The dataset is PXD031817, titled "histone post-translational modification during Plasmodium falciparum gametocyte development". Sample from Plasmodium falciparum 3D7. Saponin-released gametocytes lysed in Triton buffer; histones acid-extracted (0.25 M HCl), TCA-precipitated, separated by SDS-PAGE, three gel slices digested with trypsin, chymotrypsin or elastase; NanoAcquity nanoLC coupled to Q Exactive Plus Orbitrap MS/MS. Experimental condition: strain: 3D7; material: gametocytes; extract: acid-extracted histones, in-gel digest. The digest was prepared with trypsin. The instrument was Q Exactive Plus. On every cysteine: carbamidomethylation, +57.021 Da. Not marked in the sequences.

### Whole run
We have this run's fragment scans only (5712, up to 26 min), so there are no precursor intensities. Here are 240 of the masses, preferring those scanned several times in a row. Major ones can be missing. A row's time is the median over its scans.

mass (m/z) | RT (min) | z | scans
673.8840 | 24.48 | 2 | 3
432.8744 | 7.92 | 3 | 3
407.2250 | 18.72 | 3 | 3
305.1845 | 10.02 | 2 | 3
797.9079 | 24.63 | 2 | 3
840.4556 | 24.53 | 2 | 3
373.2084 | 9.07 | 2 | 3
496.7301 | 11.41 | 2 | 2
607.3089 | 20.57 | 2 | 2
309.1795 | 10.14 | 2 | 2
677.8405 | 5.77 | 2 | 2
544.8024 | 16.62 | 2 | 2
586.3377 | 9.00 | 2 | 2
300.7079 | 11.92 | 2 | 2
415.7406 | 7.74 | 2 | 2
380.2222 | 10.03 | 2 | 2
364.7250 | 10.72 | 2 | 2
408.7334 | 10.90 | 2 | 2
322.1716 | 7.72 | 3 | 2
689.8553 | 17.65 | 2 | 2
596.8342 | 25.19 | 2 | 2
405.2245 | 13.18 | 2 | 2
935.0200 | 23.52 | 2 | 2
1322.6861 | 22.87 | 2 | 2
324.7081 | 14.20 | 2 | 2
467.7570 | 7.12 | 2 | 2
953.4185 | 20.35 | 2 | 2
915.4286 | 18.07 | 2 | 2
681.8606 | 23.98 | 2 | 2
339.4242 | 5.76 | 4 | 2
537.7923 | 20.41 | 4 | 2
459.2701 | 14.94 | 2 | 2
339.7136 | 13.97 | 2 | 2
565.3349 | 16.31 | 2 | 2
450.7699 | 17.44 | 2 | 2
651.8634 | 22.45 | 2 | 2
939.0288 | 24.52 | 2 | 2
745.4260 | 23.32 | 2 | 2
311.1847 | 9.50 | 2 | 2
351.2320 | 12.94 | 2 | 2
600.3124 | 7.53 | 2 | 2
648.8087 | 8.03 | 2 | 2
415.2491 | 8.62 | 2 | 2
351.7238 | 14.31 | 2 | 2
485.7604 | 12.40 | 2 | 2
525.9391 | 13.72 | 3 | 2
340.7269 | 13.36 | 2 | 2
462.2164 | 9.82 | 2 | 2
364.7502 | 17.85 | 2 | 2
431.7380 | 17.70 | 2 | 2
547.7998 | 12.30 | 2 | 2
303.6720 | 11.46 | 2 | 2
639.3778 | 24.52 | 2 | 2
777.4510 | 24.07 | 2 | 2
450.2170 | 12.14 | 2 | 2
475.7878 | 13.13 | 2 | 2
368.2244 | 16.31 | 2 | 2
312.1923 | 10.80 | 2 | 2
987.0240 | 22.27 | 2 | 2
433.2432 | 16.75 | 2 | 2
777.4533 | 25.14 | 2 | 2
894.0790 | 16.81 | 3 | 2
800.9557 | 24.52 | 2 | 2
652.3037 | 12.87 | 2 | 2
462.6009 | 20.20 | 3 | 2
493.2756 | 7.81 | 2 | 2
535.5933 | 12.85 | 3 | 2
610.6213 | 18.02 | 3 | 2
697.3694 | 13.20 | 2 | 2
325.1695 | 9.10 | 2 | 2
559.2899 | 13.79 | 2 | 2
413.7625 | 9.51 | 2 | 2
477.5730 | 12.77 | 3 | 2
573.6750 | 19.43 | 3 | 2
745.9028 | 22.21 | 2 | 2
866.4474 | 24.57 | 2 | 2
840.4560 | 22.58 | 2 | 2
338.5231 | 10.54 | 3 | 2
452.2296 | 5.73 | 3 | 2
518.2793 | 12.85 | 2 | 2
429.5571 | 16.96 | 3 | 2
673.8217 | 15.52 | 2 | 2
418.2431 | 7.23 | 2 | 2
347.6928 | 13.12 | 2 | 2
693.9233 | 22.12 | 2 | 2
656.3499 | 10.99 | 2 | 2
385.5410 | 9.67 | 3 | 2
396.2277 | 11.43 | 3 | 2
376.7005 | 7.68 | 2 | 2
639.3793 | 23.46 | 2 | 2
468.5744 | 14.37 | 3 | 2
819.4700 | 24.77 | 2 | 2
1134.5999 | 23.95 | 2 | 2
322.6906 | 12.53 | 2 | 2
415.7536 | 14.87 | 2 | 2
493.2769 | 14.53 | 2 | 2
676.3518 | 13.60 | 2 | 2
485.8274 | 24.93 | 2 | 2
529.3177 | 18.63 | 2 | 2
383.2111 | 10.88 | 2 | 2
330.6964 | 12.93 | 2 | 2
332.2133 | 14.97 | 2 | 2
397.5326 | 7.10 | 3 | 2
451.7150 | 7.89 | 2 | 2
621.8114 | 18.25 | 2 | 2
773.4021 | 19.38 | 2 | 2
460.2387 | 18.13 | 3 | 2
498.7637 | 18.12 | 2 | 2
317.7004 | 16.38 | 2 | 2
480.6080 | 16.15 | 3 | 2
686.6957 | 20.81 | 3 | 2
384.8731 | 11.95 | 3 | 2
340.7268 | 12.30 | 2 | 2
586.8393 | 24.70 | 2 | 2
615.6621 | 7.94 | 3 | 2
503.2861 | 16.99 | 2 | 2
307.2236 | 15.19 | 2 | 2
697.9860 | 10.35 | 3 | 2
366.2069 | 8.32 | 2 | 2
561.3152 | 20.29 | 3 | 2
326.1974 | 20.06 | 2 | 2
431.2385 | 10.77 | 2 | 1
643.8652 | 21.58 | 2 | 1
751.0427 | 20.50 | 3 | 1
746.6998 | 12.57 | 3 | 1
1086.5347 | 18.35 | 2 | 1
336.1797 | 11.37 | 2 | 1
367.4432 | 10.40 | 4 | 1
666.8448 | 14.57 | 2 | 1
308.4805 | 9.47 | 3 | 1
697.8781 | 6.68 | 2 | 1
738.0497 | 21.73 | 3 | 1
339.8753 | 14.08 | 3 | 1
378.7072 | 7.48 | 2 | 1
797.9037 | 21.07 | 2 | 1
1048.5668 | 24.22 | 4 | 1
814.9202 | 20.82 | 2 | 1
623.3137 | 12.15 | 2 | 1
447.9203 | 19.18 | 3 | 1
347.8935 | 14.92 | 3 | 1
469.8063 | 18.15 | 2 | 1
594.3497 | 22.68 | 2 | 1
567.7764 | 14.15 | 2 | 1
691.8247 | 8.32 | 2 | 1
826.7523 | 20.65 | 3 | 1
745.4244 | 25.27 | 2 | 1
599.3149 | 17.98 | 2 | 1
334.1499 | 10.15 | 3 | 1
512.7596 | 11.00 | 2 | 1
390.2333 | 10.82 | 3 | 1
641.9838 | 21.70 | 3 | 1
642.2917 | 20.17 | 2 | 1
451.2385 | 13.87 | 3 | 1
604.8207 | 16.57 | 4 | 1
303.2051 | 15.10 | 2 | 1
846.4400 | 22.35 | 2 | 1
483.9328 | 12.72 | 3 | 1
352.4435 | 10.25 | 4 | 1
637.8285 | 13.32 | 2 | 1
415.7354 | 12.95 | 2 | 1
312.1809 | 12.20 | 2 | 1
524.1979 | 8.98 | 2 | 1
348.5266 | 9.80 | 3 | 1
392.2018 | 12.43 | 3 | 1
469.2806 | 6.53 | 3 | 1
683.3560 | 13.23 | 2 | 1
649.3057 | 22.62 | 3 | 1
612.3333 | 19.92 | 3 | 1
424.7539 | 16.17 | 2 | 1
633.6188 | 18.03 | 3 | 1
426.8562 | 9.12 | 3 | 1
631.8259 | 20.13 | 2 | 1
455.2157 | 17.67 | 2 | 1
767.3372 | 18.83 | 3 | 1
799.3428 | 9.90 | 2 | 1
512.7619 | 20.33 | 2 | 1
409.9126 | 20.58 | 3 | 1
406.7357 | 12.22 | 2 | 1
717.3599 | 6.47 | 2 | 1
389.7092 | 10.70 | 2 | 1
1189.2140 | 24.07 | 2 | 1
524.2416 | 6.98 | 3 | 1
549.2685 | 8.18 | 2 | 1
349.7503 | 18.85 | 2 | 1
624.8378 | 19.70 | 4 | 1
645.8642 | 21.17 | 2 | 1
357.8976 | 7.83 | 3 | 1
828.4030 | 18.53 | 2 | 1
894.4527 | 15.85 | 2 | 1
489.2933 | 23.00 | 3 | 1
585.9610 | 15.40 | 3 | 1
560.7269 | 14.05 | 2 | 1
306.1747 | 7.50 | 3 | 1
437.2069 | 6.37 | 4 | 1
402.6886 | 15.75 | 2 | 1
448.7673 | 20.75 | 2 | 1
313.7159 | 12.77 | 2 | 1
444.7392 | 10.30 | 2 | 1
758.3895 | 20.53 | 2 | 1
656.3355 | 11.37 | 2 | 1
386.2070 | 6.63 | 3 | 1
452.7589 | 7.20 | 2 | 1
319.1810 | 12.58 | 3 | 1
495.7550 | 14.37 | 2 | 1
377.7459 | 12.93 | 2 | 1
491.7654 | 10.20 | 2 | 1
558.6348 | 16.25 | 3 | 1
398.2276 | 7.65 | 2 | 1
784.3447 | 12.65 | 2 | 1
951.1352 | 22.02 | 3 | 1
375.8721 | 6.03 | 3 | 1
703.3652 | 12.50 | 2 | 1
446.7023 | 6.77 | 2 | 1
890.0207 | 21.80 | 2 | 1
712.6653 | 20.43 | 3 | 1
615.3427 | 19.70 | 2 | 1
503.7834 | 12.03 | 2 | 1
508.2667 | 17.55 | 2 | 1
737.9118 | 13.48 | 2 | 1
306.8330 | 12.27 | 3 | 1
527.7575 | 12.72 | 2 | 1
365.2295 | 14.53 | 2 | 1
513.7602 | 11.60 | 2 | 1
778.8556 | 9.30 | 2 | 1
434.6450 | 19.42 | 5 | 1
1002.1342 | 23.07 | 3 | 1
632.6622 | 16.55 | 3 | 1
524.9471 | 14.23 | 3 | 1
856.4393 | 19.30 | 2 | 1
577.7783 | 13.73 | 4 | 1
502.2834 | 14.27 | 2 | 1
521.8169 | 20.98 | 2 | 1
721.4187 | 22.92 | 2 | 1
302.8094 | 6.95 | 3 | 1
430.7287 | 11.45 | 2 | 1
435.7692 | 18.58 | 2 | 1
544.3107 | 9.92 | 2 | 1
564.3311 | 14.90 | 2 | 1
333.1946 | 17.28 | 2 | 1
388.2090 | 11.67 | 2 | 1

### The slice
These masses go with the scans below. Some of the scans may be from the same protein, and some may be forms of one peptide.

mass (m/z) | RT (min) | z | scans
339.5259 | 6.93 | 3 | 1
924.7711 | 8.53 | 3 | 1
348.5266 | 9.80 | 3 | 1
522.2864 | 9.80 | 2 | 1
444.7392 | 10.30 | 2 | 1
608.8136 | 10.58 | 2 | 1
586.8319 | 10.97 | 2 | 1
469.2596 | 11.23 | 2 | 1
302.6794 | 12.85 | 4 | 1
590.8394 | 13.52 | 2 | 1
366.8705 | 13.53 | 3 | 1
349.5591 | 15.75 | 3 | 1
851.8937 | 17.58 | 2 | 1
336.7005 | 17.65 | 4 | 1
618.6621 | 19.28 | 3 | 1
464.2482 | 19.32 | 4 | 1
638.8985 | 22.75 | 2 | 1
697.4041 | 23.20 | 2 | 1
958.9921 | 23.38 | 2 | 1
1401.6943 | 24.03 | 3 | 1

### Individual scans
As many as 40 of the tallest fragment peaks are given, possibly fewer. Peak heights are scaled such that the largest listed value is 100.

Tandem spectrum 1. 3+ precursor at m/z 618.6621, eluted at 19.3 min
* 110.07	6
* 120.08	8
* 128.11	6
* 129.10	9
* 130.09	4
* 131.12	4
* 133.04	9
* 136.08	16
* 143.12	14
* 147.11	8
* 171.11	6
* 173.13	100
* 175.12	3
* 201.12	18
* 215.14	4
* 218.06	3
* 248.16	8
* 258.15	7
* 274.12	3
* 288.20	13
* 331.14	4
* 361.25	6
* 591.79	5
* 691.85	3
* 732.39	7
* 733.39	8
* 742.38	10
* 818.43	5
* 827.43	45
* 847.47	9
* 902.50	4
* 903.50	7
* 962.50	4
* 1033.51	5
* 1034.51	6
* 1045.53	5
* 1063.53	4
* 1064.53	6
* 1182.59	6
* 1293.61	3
Fragment ions:
ion	m/z
y1	147.11
y2	248.16
y3	361.25
y8	1045.53
y9	1182.59
y9²⁺	591.79
y11²⁺	691.85
y12²⁺	742.38
y14²⁺	827.43
b2	201.12
b3	258.15
y1-H2O	129.10
y1-NH3	130.09
y14-H2O²⁺	818.43
a2	173.13
int IG-CO	143.12
int IG	171.11
int LT	215.14
imm H	110.07
imm Y	136.08
Candidates, best first: {"SIGLTSLHDKYYDLTK": "99%"}

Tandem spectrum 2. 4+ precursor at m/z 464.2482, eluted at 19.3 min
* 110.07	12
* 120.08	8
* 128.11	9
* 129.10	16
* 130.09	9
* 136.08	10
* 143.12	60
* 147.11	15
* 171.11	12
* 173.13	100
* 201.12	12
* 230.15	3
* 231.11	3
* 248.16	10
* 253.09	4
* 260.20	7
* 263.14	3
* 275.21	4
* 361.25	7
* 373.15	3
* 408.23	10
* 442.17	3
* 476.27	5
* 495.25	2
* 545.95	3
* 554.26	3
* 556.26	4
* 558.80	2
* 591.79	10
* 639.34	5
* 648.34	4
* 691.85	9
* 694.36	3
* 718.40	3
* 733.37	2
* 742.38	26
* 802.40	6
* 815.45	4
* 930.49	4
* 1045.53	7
Same neutral mass as scan 1, in a different charge state and at about the same time. Recurring here: scan 1's b2, y1, y2, y3, y8, y9²⁺, y11²⁺ and y12²⁺.
Fragment ions:
ion	m/z
y1	147.11
y2	248.16
y3	361.25
y4	476.27
y5	639.34
y6	802.40
y7	930.49
y8	1045.53
y9²⁺	591.79
y10²⁺	648.34
y11²⁺	691.85
y12²⁺	742.38
y12³⁺	495.25
b2	201.12
y1-H2O	129.10
y1-NH3	130.09
y12-H2O²⁺	733.37
a2	173.13
a3	230.15
int IG-CO	143.12
int IG	171.11
int HD	253.09
imm H	110.07
imm Y	136.08
Candidates, best first: {"SIGLTSLHDKYYDLTK": "99%"}

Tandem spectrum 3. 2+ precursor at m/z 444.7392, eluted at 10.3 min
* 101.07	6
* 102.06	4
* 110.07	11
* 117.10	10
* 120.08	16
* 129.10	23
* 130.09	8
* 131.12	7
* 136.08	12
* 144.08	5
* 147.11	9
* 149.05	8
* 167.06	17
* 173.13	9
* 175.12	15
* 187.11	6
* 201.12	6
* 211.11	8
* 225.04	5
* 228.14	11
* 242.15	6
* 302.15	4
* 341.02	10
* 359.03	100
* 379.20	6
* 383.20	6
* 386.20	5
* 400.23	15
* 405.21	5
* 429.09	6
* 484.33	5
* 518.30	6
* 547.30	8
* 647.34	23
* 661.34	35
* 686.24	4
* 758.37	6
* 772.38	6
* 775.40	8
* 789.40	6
Fragment ions:
ion	m/z
y1	175.12
y3	400.23
y4	547.30
y5	661.34
y6	789.40
b2	228.14
y3-NH3	383.20
y6-NH3	772.38
b2-NH3	211.11
imm Q	101.07
imm F	120.08
Candidates, best first: {"VQNFPQR": "99%"}

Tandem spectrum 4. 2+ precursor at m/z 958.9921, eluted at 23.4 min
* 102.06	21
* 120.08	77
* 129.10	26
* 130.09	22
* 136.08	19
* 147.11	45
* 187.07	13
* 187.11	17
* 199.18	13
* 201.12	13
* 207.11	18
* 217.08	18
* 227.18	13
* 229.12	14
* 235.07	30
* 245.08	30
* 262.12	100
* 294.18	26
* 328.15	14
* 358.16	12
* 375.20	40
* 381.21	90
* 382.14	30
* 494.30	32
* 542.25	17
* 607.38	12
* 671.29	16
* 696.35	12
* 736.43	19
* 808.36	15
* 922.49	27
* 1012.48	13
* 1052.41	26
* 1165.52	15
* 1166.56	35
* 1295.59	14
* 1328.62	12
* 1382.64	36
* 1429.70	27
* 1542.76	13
Fragment ions:
ion	m/z
y1	147.11
y6	696.35
y11	1328.62
y12	1429.70
y13	1542.76
b2	262.12
b3	375.20
y1-H2O	129.10
y1-NH3	130.09
y7-NH3	808.36
imm E	102.06
imm F	120.08
Candidates, best first: {"FNIITENFIESLFDSK": "80%", "FNIITENFIESLDFSK": "5%"}

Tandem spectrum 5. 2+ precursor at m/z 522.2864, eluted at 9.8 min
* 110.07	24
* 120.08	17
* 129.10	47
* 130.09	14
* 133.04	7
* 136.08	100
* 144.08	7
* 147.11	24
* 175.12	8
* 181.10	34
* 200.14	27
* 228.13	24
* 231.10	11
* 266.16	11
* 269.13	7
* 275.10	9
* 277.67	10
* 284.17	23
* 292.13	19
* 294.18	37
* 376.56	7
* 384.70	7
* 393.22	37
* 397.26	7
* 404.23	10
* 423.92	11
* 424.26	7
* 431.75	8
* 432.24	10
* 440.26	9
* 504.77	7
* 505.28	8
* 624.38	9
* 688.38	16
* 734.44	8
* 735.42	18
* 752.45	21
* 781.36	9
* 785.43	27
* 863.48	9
Fragment ions:
ion	m/z
y1	147.11
y2	284.17
y3	397.26
y5	624.38
y6	752.45
b2	292.13
y1-H2O	129.10
y1-NH3	130.09
y2-H2O	266.16
y6-NH3	735.42
y7-NH3	863.48
y7-NH3²⁺	432.24
b2-NH3	275.10
int NL-CO	200.14
int NL	228.13
imm H	110.07
imm Y	136.08
Candidates, best first: {"YQQNLIHK": "99%"}

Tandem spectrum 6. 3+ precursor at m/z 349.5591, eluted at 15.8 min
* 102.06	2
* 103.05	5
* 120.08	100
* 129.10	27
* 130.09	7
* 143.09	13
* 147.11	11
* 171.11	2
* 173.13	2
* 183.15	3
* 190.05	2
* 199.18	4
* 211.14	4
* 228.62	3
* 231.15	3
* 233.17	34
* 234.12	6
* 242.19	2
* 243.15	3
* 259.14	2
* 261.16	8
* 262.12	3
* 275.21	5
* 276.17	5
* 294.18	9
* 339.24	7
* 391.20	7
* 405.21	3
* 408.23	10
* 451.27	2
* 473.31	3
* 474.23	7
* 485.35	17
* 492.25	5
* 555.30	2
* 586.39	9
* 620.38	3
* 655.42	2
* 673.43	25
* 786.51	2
Fragment ions:
ion	m/z
y1	147.11
y2	275.21
y4	485.35
y5	586.39
y6	673.43
y7	786.51
b2	261.16
y1-H2O	129.10
y1-NH3	130.09
y6-H2O	655.42
b2-H2O	243.15
a2	233.17
int PL-CO	183.15
int PL	211.14
int LK	242.19
int PLK	339.24
imm F	120.08
Candidates, best first: {"IFISTPLKK": "99%"}
Probably co-isolated: KFESFNFK/3 at m/z 349.52, with b2 276.17, y2 294.18, b3 405.21, y3 408.23, b4 492.25, y4 555.30

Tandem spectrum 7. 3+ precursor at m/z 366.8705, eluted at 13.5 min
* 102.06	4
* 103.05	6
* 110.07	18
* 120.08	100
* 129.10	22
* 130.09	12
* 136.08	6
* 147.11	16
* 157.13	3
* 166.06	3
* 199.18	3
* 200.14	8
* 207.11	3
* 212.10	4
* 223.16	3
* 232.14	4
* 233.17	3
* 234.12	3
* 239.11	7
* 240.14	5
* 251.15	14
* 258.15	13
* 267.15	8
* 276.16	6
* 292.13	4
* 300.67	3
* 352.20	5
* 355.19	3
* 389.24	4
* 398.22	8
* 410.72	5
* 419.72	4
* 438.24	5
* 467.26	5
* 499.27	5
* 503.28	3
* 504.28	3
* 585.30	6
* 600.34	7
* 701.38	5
Fragment ions:
ion	m/z
y1	147.11
y2	276.16
y3	389.24
y4	503.28
y5	600.34
y5²⁺	300.67
y6	701.38
y7²⁺	419.72
b3	398.22
b4	499.27
y1-H2O	129.10
y1-NH3	130.09
y2-H2O	258.15
y7-H2O²⁺	410.72
y8-H2O²⁺	467.26
a2	233.17
int PN	212.10
int LH-CO	223.16
int HT	239.11
int LH	251.15
int LHT	352.20
imm E	102.06
imm H	110.07
imm F	120.08
Candidates, best first: {"FLHTPNIEK": "99%"}

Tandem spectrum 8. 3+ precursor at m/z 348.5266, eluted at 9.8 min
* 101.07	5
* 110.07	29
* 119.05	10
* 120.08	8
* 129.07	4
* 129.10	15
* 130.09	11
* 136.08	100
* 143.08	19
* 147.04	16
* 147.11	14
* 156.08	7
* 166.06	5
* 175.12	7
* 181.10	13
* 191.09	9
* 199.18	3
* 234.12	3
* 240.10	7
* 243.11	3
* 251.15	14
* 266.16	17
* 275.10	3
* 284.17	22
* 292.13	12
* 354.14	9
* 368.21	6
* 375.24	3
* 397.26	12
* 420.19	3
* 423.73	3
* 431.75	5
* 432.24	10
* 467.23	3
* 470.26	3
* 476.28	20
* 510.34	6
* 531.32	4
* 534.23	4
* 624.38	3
The same neutral mass as scan 5, in a different charge state and at about the same time. The peaks in common include that scan's b2, y1, y2, y3 and y5.
Fragment ions:
ion	m/z
y1	147.11
y2	284.17
y3	397.26
y4	510.34
y5	624.38
b2	292.13
b3	420.19
b4	534.23
y1-H2O	129.10
y1-NH3	130.09
y2-H2O	266.16
y6-NH3²⁺	368.21
y7-NH3²⁺	432.24
b2-NH3	275.10
int QN	243.11
int IH	251.15
imm Q	101.07
imm H	110.07
imm Y	136.08
Candidates, best first: {"YQQNLIHK": "99%"}

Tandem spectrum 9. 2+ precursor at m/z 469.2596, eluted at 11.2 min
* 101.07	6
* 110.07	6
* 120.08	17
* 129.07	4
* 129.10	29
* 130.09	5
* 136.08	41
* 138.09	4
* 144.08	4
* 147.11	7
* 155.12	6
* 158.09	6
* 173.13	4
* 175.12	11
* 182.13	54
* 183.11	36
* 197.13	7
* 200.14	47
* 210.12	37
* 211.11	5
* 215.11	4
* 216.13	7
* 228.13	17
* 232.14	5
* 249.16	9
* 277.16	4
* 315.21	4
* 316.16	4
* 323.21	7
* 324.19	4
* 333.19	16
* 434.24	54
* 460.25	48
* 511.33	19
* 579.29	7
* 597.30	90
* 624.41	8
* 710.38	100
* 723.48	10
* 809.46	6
Fragment ions:
ion	m/z
y1	175.12
y2	232.14
y3	333.19
y4	434.24
y5	597.30
y6	710.38
y7	809.46
b2	228.13
y1-NH3	158.09
y2-NH3	215.11
y3-NH3	316.16
y5-H2O	579.29
b2-H2O	210.12
b2-NH3	211.11
b3-H2O	323.21
a1	101.07
a2	200.14
prec-H2O²⁺	460.25
int IY-CO	249.16
int IY	277.16
imm Y	136.08
Candidates, best first: {"QVIYTTGR": "99%"}
Probably co-isolated: SKVIPGPIK/2 at m/z 469.81, with y1 147.11, b2 216.13, b3 315.21, y5 511.33, y6 624.41, y7 723.48

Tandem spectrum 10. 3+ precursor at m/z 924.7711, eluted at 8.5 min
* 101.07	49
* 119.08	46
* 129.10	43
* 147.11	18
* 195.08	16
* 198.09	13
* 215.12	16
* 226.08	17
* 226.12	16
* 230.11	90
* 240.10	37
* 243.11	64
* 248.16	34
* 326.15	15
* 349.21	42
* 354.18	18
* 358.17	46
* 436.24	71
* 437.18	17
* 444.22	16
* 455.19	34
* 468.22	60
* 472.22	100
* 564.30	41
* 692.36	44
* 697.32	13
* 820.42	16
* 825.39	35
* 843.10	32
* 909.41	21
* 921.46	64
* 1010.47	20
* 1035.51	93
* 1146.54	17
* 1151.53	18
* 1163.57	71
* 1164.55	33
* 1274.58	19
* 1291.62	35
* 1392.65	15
Fragment ions:
ion	m/z
y1	147.11
y2	248.16
y3	349.21
y4	436.24
y5	564.30
y6	692.36
y7	820.42
y8	921.46
y9	1035.51
y10	1163.57
y11	1291.62
y12	1392.65
b2	230.11
b3	358.17
b4	472.22
b6	697.32
b7	825.39
b9	1010.47
y1-H2O	129.10
y10-NH3	1146.54
y11-NH3	1274.58
b4-NH3	455.19
a4	444.22
int QN-CO	215.12
int PQ	226.12
int QN	243.11
int PQQ	354.18
int QQNP	468.22
imm Q	101.07
Candidates, best first: {"TQQNPQQNAQQNTQQNTQQQSTTK": "99%"}

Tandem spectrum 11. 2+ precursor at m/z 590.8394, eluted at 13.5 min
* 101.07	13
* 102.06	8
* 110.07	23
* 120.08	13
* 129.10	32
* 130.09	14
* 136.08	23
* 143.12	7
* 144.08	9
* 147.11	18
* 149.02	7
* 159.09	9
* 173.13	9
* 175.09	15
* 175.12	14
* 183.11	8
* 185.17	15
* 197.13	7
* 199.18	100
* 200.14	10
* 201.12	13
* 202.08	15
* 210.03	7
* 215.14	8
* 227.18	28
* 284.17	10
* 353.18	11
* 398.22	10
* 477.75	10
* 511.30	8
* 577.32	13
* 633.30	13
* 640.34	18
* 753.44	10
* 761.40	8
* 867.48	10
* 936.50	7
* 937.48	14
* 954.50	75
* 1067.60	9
Fragment ions:
ion	m/z
y1	147.11
y2	284.17
y3	398.22
y4	511.30
y5	640.34
y7	867.48
y8	954.50
y8²⁺	477.75
y9	1067.60
b2	227.18
y1-H2O	129.10
y1-NH3	130.09
y8-NH3	937.48
a2	199.18
int IS-CO	173.13
int IS-H2O	183.11
int IS	201.12
int SN	202.08
imm E	102.06
imm H	110.07
Candidates, best first: {"IISNIELNHK": "99%"}

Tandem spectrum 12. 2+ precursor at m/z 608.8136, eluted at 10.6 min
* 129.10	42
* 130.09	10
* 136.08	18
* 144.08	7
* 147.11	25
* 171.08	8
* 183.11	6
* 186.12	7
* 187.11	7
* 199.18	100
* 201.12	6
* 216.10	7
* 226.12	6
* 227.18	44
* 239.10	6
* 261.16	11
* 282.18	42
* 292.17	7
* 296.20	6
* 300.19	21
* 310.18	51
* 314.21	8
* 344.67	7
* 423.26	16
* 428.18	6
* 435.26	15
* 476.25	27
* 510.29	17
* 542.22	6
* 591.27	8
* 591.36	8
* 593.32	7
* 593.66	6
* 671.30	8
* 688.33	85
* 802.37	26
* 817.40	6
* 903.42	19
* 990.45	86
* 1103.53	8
Fragment ions:
ion	m/z
y1	147.11
y2	261.16
y4	476.25
y5	591.27
y6	688.33
y6²⁺	344.67
y7	802.37
y8	903.42
y9	990.45
y10	1103.53
b2	227.18
b3	314.21
y1-H2O	129.10
y1-NH3	130.09
y6-NH3	671.30
b3-H2O	296.20
a2	199.18
int LS-H2O	183.11
int LS	201.12
int TN	216.10
int TNPD	428.18
int PDSQN	542.22
Candidates, best first: {"LLSTNPDSQNK": "99%"}

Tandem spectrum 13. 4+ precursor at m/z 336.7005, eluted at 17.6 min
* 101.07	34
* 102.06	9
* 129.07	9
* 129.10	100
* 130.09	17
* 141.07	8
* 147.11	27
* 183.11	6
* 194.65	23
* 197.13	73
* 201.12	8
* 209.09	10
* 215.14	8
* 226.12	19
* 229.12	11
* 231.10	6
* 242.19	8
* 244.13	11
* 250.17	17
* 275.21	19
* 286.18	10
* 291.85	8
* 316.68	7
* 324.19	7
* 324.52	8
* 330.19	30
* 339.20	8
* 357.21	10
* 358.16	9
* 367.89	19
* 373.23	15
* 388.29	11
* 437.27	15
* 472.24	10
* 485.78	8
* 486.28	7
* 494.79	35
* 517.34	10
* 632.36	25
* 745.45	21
Fragment ions:
ion	m/z
y1	147.11
y2	275.21
y3	388.29
y3²⁺	194.65
y4	517.34
y5	632.36
y5²⁺	316.68
y6	745.45
y6²⁺	373.23
y7²⁺	437.27
y7³⁺	291.85
y8²⁺	494.79
y8³⁺	330.19
y9³⁺	367.89
y1-H2O	129.10
y1-NH3	130.09
y4-H2O²⁺	250.17
y8-H2O²⁺	485.78
y8-NH3²⁺	486.28
a1	102.06
a2	215.14
int LD-CO	201.12
int LD	229.12
int KL	242.19
int DK	244.13
int LDK	357.21
int LDE	358.16
int DKLD	472.24
Candidates, best first: {"ELLDKLDELKK": "99%"}

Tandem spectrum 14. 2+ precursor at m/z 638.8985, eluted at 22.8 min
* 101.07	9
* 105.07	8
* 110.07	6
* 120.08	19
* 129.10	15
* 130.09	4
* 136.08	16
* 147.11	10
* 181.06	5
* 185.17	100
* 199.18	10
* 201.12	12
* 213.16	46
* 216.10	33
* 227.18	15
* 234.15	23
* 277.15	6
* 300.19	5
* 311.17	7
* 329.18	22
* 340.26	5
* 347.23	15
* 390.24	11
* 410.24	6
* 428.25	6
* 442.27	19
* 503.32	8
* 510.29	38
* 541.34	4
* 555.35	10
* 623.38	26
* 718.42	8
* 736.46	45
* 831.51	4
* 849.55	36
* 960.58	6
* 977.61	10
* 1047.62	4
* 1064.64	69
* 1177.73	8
Fragment ions:
ion	m/z
y1	147.11
y2	234.15
y3	347.23
y4	510.29
y5	623.38
y6	736.46
y7	849.55
y8	977.61
y9	1064.64
y10	1177.73
b2	213.16
b3	300.19
b4	428.25
b5	541.34
y1-H2O	129.10
y1-NH3	130.09
y8-NH3	960.58
b4-H2O	410.24
a2	185.17
int IL-CO	199.18
int LS	201.12
int SQ	216.10
int IL	227.18
int IY	277.15
int LSQ-H2O	311.17
int LSQ	329.18
int ILI	340.26
int LIY	390.24
int LSQI	442.27
int ILIY	503.32
imm Q	101.07
imm Y	136.08
Candidates, best first: {"VLSQILIYLSK": "99%"}

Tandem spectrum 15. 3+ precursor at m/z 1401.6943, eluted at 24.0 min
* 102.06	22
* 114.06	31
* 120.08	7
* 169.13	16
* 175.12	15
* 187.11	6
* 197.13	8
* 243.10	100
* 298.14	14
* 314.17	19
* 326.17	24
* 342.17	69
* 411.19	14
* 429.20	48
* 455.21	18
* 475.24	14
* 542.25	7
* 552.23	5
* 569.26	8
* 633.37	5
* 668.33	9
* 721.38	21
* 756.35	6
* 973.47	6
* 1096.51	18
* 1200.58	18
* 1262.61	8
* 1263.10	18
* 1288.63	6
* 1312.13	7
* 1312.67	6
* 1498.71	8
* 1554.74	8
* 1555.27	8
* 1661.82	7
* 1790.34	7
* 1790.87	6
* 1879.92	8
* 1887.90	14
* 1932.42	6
Fragment ions:
ion	m/z
y1	175.12
y3	475.24
y5	721.38
y7	973.47
y9	1200.58
y20²⁺	1262.61
y21²⁺	1312.13
b1	114.06
b2	243.10
b3	342.17
b4	429.20
b10	1096.51
b4-H2O	411.19
b15-H2O	1661.82
a3	314.17
int PV-CO	169.13
int VS	187.11
int PV	197.13
int PVE	326.17
int PVEE	455.21
int PVEEN	569.26
int PVEENV	668.33
imm E	102.06
imm F	120.08
Candidates, best first: {"[+42.0106]-AEVSPVEENVIEEIVSFEEEVETFLINLHDFVYHR": "90%"}

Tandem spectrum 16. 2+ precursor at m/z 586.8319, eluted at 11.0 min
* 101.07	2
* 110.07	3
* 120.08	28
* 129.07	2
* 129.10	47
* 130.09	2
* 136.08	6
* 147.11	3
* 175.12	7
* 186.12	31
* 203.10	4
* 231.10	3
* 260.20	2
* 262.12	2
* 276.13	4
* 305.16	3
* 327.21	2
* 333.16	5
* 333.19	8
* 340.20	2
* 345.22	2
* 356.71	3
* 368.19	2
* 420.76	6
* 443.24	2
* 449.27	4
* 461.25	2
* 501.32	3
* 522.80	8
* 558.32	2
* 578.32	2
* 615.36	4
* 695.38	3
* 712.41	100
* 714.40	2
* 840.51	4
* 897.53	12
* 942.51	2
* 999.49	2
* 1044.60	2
Fragment ions:
ion	m/z
y1	175.12
y3	345.22
y5	501.32
y6	615.36
y7	712.41
y7²⁺	356.71
y8	840.51
y8²⁺	420.76
y9	897.53
y9²⁺	449.27
y10	1044.60
y10²⁺	522.80
y11²⁺	558.32
b2	129.07
b3	276.13
b4	333.16
b5	461.25
y7-NH3	695.38
b5-H2O	443.24
a2	101.07
a4	305.16
prec-NH3²⁺	578.32
int GK	186.12
int GVVA	327.21
int FGK	333.19
int KPN	340.20
int PNGV	368.19
imm F	120.08
Candidates, best first: {"GAFGKPNGVVAR": "99%"}

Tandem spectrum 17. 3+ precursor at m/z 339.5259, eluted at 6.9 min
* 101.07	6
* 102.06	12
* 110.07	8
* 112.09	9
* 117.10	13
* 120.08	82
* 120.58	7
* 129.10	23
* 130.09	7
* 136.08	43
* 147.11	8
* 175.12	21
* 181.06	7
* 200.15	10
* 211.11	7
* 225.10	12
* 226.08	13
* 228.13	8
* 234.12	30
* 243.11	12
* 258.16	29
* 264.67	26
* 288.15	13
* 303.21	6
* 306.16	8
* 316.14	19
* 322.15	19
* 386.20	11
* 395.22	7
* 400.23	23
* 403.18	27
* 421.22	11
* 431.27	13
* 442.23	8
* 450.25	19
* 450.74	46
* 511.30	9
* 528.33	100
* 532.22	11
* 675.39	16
Compared with scan 3, this peptide measures about 128.09 Da heavier. Recurring here: scan 3's b2. Moved by the same mass: that scan's y1 to 303.21 (y2 here), y3 to 528.33 (y4 here), y4 to 675.39 (y5 here).
Fragment ions:
ion	m/z
y1	147.11
y2	303.21
y3	431.27
y4	528.33
y4²⁺	264.67
y5	675.39
y6²⁺	395.22
b2	228.13
y1-H2O	129.10
y1-NH3	130.09
y4-NH3	511.30
y7-NH3²⁺	450.74
b2-NH3	211.11
int QN	243.11
imm Q	101.07
imm R-NH3	112.09
imm F	120.08
Candidates, best first: {"VQNFPQRK": "99%"}

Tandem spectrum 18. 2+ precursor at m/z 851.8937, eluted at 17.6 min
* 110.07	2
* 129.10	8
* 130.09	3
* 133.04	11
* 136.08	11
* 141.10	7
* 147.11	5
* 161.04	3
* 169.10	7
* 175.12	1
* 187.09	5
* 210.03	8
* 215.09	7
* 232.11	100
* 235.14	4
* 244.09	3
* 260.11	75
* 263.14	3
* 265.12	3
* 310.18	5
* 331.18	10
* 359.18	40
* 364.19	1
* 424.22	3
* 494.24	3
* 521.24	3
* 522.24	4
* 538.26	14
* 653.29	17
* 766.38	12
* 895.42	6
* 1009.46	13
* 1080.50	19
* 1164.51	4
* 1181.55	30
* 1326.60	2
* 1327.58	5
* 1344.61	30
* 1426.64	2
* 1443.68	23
Fragment ions:
ion	m/z
y1	147.11
y2	310.18
y3	424.22
y4	538.26
y5	653.29
y6	766.38
y7	895.42
y8	1009.46
y9	1080.50
y10	1181.55
y11	1344.61
y12	1443.68
b2	260.11
b3	359.18
b4	522.24
y1-H2O	129.10
y1-NH3	130.09
y4-NH3	521.24
y10-NH3	1164.51
y11-H2O	1326.60
y11-NH3	1327.58
y12-NH3	1426.64
a1	133.04
a2	232.11
a3	331.18
a4	494.24
int VY-CO	235.14
int NE	244.09
int VY	263.14
int YT	265.12
int VYT	364.19
imm Y	136.08
Candidates, best first: {"CVVYTANEIDNNYK": "99%"}

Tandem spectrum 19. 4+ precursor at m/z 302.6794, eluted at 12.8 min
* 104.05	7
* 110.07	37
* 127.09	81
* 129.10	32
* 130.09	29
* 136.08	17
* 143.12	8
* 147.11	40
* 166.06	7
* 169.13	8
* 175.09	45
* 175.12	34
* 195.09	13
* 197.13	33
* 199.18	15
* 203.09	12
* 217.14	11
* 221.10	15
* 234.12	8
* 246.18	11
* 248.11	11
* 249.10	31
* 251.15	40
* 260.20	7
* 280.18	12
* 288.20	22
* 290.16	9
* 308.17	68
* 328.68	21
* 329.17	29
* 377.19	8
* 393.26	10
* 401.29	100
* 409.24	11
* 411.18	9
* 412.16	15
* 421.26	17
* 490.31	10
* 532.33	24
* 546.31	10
Fragment ions:
ion	m/z
y1	147.11
y2	246.18
y3	409.24
y4	546.31
b2	251.15
b3	308.17
b4	421.26
y1-H2O	129.10
y1-NH3	130.09
y5-NH3²⁺	329.17
b3-H2O	290.16
a3	280.18
a4	393.26
imm H	110.07
imm Y	136.08
Candidates, best first: {"LHGLLQHYVK": "99%"}

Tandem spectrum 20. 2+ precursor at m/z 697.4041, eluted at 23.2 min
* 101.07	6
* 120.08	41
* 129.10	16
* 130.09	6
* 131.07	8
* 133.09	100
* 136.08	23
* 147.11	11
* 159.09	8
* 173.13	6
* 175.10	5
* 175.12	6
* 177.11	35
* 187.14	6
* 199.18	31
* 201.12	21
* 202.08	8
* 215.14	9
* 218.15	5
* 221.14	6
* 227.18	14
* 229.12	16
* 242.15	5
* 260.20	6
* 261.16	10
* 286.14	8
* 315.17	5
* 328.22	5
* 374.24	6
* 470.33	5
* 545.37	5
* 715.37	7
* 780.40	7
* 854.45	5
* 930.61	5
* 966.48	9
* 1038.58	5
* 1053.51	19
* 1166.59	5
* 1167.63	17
Fragment ions:
ion	m/z
y1	147.11
y2	260.20
y8	1038.58
y9	1167.63
b2	227.18
y1-H2O	129.10
y1-NH3	130.09
a2	199.18
a3	328.22
int FLL	374.24
imm F	120.08
Candidates, best first: {"IIEEFEFLLLK": "90%"}

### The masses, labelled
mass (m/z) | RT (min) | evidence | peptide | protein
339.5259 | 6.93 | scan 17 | VQNFPQRK | 60S ribosomal protein L35, putative (Q8IIB4)
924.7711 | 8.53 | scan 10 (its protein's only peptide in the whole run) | TQQNPQQNAQQNTQQNTQQQSTTK | Skeleton-binding protein 1 (Q8I487) (rests on one peptide)
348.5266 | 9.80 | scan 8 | YQQNLIHK | Eukaryotic translation initiation factor 3 subunit L (C6KSW5)
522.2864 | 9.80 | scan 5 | YQQNLIHK | Eukaryotic translation initiation factor 3 subunit L (C6KSW5)
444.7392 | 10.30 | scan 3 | VQNFPQR | 60S ribosomal protein L35, putative (Q8IIB4)
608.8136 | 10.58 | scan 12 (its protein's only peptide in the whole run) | LLSTNPDSQNK | Plasma membrane protein 1, putative (C0H524) (rests on one peptide)
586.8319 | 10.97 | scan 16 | GAFGKPNGVVAR | 60S ribosomal protein L10, putative (Q8ILV2)
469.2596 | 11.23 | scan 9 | QVIYTTGR | Dicarboxylate/tricarboxylate carrier (Q8IB73)
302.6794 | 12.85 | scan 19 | LHGLLQHYVK | RNA helicase (Q9TY94)
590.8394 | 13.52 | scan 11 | IISNIELNHK | Eukaryotic translation initiation factor 3 subunit L (C6KSW5)
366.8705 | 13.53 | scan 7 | FLHTPNIEK | ATP synthase subunit O, mitochondrial, putative (Q8IEL5)
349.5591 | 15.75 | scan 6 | IFISTPLKK | RNA helicase (Q9TY94)
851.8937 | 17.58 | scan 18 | CVVYTANEIDNNYK | ATP synthase subunit O, mitochondrial, putative (Q8IEL5)
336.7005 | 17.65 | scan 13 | ELLDKLDELKK | 60S ribosomal protein L35, putative (Q8IIB4)
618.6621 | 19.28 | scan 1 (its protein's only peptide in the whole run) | SIGLTSLHDKYYDLTK | Plasmodium RESA N-terminal domain-containing protein (Q8I2F4) (rests on one peptide)
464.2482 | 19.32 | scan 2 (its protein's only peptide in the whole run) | SIGLTSLHDKYYDLTK | Plasmodium RESA N-terminal domain-containing protein (Q8I2F4) (rests on one peptide)
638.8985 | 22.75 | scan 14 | VLSQILIYLSK | Eukaryotic translation initiation factor 3 subunit L (C6KSW5)
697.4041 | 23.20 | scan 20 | IIEEFEFLLLK | ATP synthase subunit O, mitochondrial, putative (Q8IEL5)
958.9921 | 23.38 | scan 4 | FNIITENFIESLFDSK (uncertain) | ATP synthase subunit O, mitochondrial, putative (Q8IEL5), if the peptide is right
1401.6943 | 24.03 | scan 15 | [+42.0106]-AEVSPVEENVIEEIVSFEEEVETFLINLHDFVYHR | Eukaryotic translation initiation factor 3 subunit L (C6KSW5)

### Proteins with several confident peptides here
- Scans 3, 13 and 17: 3 peptides of 60S ribosomal protein L35, putative (PF3D7_1124900, Q8IIB4). These scans cover residues 16-26 and 110-117 of its 124 residues.
- Scans 5, 8, 11, 14 and 15: 4 peptides of Eukaryotic translation initiation factor 3 subunit L (PF3D7_0612100, C6KSW5). These scans cover residues 2-36, 255-264, 297-307 and 318-325 of its 656 residues.
- Scans 6 and 19: 2 peptides of RNA helicase (PF3D7_0209800, Q9TY94). These scans cover residues 245-253 and 290-299 of its 457 residues.
- Scans 7, 18 and 20: 3 peptides of ATP synthase subunit O, mitochondrial, putative (PF3D7_1310000, Q8IEL5). These scans cover residues 118-126, 166-176 and 183-196 of its 253 residues. Scan 4 may belong here too.